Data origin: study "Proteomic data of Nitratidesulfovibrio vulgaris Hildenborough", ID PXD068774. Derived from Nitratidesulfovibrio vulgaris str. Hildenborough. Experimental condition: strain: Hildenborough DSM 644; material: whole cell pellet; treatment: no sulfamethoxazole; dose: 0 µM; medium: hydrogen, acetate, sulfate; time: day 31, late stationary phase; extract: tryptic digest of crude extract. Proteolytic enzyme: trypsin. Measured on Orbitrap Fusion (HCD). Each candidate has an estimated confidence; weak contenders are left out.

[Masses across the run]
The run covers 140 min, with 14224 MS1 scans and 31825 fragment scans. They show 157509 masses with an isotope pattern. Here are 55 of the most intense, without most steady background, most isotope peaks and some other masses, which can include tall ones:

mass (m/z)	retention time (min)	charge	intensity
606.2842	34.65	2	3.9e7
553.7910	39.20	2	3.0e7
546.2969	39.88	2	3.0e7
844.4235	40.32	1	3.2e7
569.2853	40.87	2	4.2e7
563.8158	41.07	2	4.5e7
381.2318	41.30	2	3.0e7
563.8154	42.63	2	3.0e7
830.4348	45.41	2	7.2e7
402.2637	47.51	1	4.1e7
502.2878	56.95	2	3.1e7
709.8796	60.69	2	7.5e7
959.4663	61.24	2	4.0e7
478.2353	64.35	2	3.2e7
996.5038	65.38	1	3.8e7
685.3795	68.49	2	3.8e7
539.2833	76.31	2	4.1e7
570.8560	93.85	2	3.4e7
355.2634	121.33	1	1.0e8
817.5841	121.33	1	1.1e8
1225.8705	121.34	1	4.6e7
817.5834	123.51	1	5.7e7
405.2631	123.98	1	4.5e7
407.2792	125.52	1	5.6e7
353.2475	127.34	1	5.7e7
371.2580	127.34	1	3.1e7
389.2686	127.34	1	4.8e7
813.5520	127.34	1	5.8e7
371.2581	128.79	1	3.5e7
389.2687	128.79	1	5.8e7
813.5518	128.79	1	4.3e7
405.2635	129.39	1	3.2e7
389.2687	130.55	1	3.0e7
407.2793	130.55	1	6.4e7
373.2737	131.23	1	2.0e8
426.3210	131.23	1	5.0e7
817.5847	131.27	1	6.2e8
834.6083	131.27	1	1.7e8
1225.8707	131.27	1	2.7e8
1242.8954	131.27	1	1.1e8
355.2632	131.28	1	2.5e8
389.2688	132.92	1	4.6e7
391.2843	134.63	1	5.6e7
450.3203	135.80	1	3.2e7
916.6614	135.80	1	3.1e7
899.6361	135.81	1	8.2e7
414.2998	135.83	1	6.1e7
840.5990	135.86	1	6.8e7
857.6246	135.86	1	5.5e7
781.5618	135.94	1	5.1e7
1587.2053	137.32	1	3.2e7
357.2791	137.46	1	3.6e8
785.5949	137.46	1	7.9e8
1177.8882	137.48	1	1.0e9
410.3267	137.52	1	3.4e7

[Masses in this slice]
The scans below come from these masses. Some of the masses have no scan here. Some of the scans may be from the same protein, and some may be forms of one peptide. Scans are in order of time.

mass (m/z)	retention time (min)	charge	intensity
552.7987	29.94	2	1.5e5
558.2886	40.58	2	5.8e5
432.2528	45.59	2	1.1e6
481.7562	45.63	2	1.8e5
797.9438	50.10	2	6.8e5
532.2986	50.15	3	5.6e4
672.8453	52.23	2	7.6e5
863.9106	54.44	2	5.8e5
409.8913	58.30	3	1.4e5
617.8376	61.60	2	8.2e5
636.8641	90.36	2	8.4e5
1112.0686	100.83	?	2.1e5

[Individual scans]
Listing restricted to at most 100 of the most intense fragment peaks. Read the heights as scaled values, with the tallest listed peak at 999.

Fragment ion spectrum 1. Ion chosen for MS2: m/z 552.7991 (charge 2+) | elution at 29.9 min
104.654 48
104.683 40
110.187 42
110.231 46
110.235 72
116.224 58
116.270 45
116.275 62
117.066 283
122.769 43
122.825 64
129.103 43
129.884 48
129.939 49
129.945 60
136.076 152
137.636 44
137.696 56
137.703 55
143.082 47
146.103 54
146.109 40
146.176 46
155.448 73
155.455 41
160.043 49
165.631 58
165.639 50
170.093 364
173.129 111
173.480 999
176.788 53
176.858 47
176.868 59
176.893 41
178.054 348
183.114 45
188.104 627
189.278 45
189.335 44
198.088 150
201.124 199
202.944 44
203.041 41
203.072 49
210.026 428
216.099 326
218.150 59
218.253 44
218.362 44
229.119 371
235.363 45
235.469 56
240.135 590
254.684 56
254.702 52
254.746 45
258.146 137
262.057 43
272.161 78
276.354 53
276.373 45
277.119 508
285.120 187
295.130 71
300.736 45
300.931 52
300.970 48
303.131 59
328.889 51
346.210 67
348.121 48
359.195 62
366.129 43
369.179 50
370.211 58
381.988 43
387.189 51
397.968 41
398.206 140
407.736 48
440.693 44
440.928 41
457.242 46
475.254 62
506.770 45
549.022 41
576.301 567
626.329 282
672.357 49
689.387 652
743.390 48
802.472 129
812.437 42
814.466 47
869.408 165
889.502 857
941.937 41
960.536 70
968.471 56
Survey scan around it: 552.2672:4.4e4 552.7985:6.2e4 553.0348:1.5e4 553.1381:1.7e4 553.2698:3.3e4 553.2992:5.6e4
Matched peaks: no assignments
Proposed sequence: unassigned

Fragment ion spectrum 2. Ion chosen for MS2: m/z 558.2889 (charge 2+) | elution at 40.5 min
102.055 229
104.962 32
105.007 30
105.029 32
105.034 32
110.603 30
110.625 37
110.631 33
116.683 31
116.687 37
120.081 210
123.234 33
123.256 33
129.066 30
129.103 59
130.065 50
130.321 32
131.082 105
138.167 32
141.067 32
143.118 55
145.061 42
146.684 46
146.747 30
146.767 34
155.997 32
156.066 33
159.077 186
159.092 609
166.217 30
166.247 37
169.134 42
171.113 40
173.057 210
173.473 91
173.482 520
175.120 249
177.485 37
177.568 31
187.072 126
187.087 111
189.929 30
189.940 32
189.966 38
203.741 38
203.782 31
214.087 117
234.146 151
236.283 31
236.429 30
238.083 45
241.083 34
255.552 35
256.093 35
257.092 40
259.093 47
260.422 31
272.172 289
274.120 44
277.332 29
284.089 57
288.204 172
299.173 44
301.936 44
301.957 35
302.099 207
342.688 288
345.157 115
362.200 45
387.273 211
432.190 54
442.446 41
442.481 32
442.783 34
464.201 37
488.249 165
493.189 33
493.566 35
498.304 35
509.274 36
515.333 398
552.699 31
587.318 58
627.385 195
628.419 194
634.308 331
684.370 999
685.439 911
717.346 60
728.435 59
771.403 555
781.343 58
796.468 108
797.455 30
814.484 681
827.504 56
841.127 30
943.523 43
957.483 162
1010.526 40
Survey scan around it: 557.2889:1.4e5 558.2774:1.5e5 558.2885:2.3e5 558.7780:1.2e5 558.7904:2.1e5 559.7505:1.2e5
Matched peaks: 175.120 [y1 +R]; 288.204 [y2 +I]; 387.273 [y3 +V]; 515.333 [y4 +Q]; 628.419 [y5 +L]; 685.439 [y6 +G]; 814.484 [y7 +E]; 943.523 [y8 +E]; 173.057 [b2 +DG]; 302.099 [b3 +E]; 498.304 [y4-NH3]; 796.468 [y7-H2O]; 797.455 [y7-NH3]; 284.089 [b3-H2O]; 145.061 [a2]; 299.173 [int(GLQ)]; 102.055 [immonium E]
Proposed sequence: DGEEGLQVIR
Conf.: very high
Probable second peptide in the scan: SAWSPVSEPR/2 at m/z 558.28, with 159.077 [b2]; 272.172 [y2]; 345.157 [b3]; 432.190 [b4]; 488.249 [y4]; 587.318 [y5]; 684.370 [y6]; 771.403 [y7]; 957.483 [y8]

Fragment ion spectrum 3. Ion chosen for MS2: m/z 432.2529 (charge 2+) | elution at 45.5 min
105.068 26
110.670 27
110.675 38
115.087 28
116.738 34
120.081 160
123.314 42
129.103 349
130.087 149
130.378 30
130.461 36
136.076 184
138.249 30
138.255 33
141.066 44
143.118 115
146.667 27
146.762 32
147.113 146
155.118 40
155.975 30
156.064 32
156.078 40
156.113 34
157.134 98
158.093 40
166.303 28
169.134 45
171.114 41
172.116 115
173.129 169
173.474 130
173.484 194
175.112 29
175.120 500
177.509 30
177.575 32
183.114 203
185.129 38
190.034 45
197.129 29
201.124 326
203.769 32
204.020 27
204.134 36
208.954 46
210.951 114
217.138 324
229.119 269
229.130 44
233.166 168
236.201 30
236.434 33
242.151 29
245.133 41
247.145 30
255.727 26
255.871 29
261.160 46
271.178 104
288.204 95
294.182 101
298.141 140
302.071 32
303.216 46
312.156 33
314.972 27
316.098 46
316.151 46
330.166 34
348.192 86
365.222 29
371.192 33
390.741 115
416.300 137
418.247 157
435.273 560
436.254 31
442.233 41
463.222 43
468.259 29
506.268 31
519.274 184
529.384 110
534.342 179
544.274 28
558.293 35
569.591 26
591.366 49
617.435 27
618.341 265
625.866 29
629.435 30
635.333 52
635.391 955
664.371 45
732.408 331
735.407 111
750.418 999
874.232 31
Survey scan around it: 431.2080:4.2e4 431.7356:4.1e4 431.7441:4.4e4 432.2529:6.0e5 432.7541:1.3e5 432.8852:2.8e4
Matched peaks: 175.120 [y1 +R]; 288.204 [y2 +I]; 435.273 [y3 +F]; 534.342 [y4 +V]; 635.391 [y5 +T]; 750.418 [y6 +D]; 229.119 [b2 +ID]; 330.166 [b3 +T]; 158.093 [y1-NH3]; 271.178 [y2-NH3]; 418.247 [y3-NH3]; 732.408 [y6-H2O]; 312.156 [b3-H2O]; 558.293 [b5-H2O]; 201.124 [a2]; 233.166 [int(FI-CO)]; 247.145 [int(VF)]; 261.160 [int(FI)]; 298.141 [int(DTV-H2O)]; 316.151 [int(DTV)]; 348.192 [int(TVF)]; 463.222 [int(DTVF)]; 120.081 [immonium F]
Proposed sequence: IDTVFIR
Conf.: very high

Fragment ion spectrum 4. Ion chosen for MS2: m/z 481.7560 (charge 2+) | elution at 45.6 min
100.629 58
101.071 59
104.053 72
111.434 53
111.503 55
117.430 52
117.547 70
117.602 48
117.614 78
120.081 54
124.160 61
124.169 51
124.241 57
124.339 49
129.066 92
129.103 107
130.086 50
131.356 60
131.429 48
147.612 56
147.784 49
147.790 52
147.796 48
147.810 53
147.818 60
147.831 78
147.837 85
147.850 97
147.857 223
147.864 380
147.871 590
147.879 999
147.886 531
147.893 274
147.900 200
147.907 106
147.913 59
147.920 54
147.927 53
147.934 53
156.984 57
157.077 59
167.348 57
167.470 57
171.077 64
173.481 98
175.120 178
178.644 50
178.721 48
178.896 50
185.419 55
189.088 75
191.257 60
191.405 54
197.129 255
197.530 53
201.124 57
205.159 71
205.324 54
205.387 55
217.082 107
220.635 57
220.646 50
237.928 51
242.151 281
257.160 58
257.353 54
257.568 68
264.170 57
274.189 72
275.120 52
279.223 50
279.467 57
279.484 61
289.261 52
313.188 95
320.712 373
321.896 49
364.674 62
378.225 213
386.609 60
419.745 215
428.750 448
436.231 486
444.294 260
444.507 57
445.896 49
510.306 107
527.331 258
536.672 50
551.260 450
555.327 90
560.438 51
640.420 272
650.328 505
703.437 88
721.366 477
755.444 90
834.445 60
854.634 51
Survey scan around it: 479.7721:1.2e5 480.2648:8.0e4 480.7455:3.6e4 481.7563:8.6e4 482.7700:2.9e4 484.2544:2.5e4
Matched peaks: 175.120 [y1 +R]; 436.231 [y4 +GGF]; 551.260 [y5 +D]; 650.328 [y6 +V]; 721.366 [y7 +A]; 834.445 [y8 +L]; 129.066 [b2 +GA]; 242.151 [b3 +L]; 313.188 [b4 +A]; 101.071 [a2]; 120.081 [immonium F]
Proposed sequence: GALAVDGGFR
Conf.: very high

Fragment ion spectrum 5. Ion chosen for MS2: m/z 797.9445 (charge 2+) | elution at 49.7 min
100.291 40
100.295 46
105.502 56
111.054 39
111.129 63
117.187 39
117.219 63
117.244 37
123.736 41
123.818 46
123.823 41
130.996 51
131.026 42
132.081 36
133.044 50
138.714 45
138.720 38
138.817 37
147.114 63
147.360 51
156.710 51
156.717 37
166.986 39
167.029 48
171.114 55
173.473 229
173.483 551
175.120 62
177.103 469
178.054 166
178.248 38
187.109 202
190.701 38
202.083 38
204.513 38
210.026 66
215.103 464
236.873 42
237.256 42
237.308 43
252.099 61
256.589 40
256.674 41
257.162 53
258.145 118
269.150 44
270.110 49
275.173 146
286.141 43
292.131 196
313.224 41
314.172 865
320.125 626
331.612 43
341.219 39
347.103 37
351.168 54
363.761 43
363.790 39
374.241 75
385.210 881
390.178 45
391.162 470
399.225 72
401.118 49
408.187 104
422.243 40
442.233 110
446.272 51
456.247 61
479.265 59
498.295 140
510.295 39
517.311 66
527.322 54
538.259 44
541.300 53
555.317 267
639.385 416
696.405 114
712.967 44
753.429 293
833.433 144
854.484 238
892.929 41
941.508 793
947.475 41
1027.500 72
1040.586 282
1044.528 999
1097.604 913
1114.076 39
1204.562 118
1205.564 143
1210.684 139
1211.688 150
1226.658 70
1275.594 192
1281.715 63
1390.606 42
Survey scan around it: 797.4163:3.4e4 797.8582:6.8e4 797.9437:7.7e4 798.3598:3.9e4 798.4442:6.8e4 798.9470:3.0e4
Matched peaks: 147.114 [y1 +K]; 275.173 [y2 +Q]; 374.241 [y3 +V]; 639.385 [y6 +PPA]; 696.405 [y7 +G]; 753.429 [y8 +G]; 854.484 [y9 +T]; 941.508 [y10 +S]; 1040.586 [y11 +V]; 1097.604 [y12 +G]; 1210.684 [y13 +I]; 1281.715 [y14 +A]; 215.103 [b2 +DV]; 314.172 [b3 +V]; 385.210 [b4 +A]; 498.295 [b5 +I]; 555.317 [b6 +G]; 257.162 [y2-H2O]; 258.145 [y2-NH3]; 187.109 [a2]; 527.322 [a6]; 171.114 [int(VA)]; 341.219 [int(VAIG)]; 1211.688 [y13 iso1]
Proposed sequence: DVVAIGVSTGGPPAVQK
Conf.: very high

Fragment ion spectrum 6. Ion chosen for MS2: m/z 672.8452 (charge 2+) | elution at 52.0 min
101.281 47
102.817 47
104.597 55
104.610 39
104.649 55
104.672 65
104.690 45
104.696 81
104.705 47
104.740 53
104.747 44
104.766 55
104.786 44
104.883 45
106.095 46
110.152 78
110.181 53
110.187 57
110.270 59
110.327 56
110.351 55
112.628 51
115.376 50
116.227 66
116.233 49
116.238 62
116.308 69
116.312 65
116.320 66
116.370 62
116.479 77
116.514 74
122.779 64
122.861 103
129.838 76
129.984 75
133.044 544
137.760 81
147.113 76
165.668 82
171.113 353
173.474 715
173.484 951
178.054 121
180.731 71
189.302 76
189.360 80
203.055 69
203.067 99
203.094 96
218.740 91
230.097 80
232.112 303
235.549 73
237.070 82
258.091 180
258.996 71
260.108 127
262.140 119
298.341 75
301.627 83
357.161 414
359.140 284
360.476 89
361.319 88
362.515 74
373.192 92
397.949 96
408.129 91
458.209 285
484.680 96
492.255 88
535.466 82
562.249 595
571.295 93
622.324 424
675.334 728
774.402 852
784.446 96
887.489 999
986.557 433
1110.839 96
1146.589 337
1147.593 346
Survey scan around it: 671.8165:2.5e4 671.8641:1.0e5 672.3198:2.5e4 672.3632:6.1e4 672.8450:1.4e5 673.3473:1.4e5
Matched peaks: 147.113 [y1 +K]; 262.140 [y2 +D]; 562.249 [y5 +GNE]; 675.334 [y6 +L]; 774.402 [y7 +V]; 887.489 [y8 +L]; 986.557 [y9 +V]; 1146.589 [y10 +C[Carbamidomethyl]]; 622.324 [y11++ +P]; 359.140 [b3 +TPC[Carbamidomethyl]]; 458.209 [b4 +V]; 571.295 [b5 +L]; 171.113 [a2]; 230.097 [int(PC[Carbamidomethyl]-CO)]; 232.112 [int(C[Carbamidomethyl]V-CO)]; 258.091 [int(PC[Carbamidomethyl])]; 260.108 [int(C[Carbamidomethyl]V)]; 357.161 [int(PC[Carbamidomethyl]V)]; 373.192 [int(C[Carbamidomethyl]VL)]; 133.044 [immonium C(cam)]; 1147.593 [y10 iso1]
Proposed sequence: TPC[Carbamidomethyl]VLVLGNEDK
Conf.: very high

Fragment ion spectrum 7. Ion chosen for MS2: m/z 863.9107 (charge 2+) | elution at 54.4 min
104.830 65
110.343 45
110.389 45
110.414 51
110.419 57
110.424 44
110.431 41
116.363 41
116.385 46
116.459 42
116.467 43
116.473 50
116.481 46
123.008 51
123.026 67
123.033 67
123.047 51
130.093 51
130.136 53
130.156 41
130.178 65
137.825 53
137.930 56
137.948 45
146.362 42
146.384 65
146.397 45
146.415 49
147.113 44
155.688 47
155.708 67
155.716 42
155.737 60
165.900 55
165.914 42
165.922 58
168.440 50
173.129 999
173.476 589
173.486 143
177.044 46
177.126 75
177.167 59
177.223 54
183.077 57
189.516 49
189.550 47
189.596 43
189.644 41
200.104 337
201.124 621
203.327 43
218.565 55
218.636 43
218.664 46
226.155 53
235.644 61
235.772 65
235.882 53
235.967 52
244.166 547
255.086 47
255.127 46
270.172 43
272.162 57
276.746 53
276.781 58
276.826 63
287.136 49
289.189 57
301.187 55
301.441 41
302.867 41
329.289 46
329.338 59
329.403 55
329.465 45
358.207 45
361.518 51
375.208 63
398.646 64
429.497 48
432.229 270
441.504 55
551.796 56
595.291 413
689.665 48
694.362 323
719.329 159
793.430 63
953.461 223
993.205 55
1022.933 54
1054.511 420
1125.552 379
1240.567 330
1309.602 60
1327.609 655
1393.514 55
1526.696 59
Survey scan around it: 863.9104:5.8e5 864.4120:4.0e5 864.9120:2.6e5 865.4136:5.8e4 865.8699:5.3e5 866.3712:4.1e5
Matched peaks: 147.113 [y1 +K]; 244.166 [y2 +P]; 375.208 [y3 +M]; 432.229 [y4 +G]; 595.291 [y5 +Y]; 694.362 [y6 +V]; 793.430 [y7 +V]; 953.461 [y8 +C[Carbamidomethyl]]; 1054.511 [y9 +T]; 1125.552 [y10 +A]; 1240.567 [y11 +D]; 1327.609 [y12 +S]; 1526.696 [y14 +AQ]; 201.124 [b2 +SI]; 272.162 [b3 +A]; 226.155 [y2-H2O]; 1309.602 [y12-H2O]; 719.329 [y13-H2O++]; 173.129 [a2]; 200.104 [int(AQ)]; 287.136 [int(AQS)]
Proposed sequence: SIAQSDATC[Carbamidomethyl]VVYGMPK
Conf.: very high

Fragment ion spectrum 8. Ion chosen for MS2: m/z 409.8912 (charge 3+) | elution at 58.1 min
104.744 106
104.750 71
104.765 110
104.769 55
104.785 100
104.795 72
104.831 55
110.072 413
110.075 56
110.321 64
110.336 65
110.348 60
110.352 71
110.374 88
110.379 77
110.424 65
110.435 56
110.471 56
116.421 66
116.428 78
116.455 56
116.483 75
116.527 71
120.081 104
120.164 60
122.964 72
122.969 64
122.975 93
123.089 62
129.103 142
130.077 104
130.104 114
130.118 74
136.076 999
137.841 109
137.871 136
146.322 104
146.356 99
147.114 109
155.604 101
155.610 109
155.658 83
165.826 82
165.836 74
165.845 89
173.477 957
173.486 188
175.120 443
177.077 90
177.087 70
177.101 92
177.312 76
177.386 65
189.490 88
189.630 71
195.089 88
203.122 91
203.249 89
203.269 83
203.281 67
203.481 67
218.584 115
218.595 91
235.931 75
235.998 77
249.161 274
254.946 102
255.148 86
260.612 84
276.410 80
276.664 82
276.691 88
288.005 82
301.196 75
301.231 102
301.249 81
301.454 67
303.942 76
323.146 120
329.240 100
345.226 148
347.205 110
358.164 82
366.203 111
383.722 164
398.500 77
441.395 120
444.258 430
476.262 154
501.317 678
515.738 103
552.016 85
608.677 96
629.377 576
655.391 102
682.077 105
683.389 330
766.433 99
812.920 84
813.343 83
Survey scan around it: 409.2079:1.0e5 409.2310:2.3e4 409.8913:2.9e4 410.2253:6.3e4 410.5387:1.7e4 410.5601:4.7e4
Matched peaks: 175.120 [y1 +R]; 345.226 [y3 +VA]; 501.317 [y5 +GV]; 629.377 [y6 +Q]; 766.433 [y7 +H]; 383.722 [y7++]; 476.262 [y10++ +AGG]; 249.161 [a2]; 323.146 [int(GHQ)]; 110.072 [immonium H]; 136.076 [immonium Y]
Proposed sequence: LYAGGHQGVVAR
Conf.: very high

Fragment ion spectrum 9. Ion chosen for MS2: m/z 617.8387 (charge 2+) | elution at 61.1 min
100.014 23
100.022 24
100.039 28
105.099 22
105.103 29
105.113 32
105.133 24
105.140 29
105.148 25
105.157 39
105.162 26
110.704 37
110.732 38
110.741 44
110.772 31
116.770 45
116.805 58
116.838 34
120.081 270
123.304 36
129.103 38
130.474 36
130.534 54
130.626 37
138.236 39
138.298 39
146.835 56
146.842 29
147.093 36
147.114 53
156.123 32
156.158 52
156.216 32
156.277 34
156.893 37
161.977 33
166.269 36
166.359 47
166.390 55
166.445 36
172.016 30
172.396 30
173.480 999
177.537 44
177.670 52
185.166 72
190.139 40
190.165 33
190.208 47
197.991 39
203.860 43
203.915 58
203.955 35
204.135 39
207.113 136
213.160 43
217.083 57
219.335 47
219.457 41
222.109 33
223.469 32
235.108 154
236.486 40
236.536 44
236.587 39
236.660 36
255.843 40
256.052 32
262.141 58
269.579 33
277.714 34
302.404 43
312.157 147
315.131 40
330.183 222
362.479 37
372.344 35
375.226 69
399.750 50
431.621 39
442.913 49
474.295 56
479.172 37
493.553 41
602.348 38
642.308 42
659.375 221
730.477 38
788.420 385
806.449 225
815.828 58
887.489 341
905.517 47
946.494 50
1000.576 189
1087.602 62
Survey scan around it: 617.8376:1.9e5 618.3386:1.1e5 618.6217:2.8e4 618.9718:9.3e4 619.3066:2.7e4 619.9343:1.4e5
Matched peaks: 147.114 [y1 +K]; 262.141 [y2 +D]; 375.226 [y3 +L]; 474.295 [y4 +V]; 602.348 [y5 +Q]; 659.375 [y6 +G]; 788.420 [y7 +E]; 887.489 [y8 +V]; 1000.576 [y9 +L]; 1087.602 [y10 +S]; 235.108 [b2 +FS]; 129.103 [y1-H2O]; 330.183 [b3-H2O]; 207.113 [a2]; 315.131 [int(EGQ)]; 120.081 [immonium F]
Proposed sequence: FSLVEGQVLDK
Conf.: very high

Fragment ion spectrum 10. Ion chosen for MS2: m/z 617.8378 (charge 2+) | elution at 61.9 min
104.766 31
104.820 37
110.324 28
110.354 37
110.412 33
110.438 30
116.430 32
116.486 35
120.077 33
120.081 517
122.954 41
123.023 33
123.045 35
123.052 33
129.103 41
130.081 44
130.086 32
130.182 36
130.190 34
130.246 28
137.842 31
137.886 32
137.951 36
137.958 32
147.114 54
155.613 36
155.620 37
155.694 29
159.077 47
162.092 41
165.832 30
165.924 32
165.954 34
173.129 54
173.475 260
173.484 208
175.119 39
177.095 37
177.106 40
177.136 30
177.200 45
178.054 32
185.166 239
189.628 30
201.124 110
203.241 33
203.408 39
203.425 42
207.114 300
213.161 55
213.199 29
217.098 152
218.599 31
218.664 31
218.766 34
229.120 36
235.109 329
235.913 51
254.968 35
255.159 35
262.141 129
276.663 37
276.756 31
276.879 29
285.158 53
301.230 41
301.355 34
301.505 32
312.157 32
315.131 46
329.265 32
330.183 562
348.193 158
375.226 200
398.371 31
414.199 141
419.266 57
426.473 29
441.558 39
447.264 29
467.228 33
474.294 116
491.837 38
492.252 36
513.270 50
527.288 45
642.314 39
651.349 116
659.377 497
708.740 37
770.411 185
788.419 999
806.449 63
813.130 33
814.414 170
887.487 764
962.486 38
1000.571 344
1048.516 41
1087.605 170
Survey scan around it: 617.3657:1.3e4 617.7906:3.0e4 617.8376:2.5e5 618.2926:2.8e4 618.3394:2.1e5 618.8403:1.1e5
Same precursor as scan 9. The peaks in common include scan 9's y2, y3, y4, y6, y7, y8, y9 and y10.
Matched peaks: 147.114 [y1 +K]; 262.141 [y2 +D]; 375.226 [y3 +L]; 474.294 [y4 +V]; 659.377 [y6 +GQ]; 788.419 [y7 +E]; 887.487 [y8 +V]; 1000.571 [y9 +L]; 1087.605 [y10 +S]; 235.109 [b2 +FS]; 348.193 [b3 +L]; 447.264 [b4 +V]; 129.103 [y1-H2O]; 130.086 [y1-NH3]; 770.411 [y7-H2O]; 217.098 [b2-H2O]; 330.183 [b3-H2O]; 207.114 [a2]; 419.266 [a4]; 173.129 [int(SL-CO)]; 185.166 [int(LV-CO)]; 201.124 [int(SL)]; 213.161 [int(LV)]; 229.120 [int(VE)]; 285.158 [int(GQV)]; 315.131 [int(EGQ)]; 414.199 [int(VEGQ)]; 120.081 [immonium F]
Proposed sequence: FSLVEGQVLDK
Conf.: very high

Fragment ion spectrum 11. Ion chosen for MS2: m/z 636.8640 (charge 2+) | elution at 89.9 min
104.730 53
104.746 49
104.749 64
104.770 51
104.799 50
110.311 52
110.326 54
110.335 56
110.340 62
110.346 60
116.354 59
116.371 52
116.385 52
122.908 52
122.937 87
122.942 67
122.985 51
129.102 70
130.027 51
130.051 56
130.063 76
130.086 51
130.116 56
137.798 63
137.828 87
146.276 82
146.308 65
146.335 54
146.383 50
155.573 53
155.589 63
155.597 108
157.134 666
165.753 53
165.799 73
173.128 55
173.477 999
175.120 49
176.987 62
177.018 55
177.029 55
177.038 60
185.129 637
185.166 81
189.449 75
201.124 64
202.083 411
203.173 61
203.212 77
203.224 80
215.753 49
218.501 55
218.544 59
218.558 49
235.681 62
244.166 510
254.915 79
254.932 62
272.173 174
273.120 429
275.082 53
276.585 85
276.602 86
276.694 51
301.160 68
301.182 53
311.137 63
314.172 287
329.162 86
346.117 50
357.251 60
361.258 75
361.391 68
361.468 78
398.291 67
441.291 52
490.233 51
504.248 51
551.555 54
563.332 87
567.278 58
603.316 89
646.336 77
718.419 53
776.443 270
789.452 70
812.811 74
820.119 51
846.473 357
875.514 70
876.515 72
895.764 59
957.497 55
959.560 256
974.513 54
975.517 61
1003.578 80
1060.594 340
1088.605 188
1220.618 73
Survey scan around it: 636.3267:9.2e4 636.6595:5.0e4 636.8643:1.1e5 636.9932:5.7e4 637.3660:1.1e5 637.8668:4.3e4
Matched peaks: 244.166 [y2 +PK]; 357.251 [y3 +I]; 718.419 [y6 +VDF]; 789.452 [y7 +A]; 846.473 [y8 +G]; 959.560 [y9 +L]; 1088.605 [y10 +E]; 185.129 [b2 +AL]; 314.172 [b3 +E]; 129.102 [y1-H2O]; 130.086 [y1-NH3]; 157.134 [a2]
Proposed sequence: ALELGAVDFIPK
Conf.: very high
Probable second peptide in the scan: SNAMLVAC[Carbamidomethyl]GGAVNVYKPR/3 at m/z 636.33, with 175.120 [y1]; 202.083 [b2]; 272.173 [y2]; 273.120 [b3]; 563.332 [y4]; 776.443 [y6]; 875.514 [y7]; 1003.578 [y9]; 1060.594 [y10]; 1220.618 [y11]

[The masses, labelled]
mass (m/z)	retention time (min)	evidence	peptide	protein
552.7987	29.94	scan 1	unknown	-
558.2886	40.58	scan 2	DGEEGLQVIR	cheB2
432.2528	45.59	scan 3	IDTVFIR	RNA methyltransferase, TrmH family, group 3 (Q72G19)
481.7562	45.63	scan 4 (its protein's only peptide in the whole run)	GALAVDGGFR	malQ (rests on one peptide)
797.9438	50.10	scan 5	DVVAIGVSTGGPPAVQK	cheB2
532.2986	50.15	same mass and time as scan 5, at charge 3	DVVAIGVSTGGPPAVQK	cheB2
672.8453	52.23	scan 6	TPC[Carbamidomethyl]VLVLGNEDK	RNA methyltransferase, TrmH family, group 3 (Q72G19)
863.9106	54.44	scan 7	SIAQSDATC[Carbamidomethyl]VVYGMPK	cheB2
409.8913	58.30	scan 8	LYAGGHQGVVAR	RNA methyltransferase, TrmH family, group 3 (Q72G19)
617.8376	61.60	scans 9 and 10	FSLVEGQVLDK	RNA methyltransferase, TrmH family, group 3 (Q72G19)
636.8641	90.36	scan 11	ALELGAVDFIPK	cheB2
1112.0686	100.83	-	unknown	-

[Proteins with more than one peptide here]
- Scans 2, 5, 7 and 11: 4 peptides of Protein-glutamate methylesterase/protein-glutamine glutaminase 2 (cheB2, P62637). These scans cover residues 35-44, 94-105, 180-196 and 325-340 of its 367 residues.
- Scans 3, 6, 8, 9 and 10: 4 peptides of RNA methyltransferase, TrmH family, group 3 (DVU_0042, Q72G19). These scans cover residues 25-31, 53-75 and 192-203 of its 249 residues.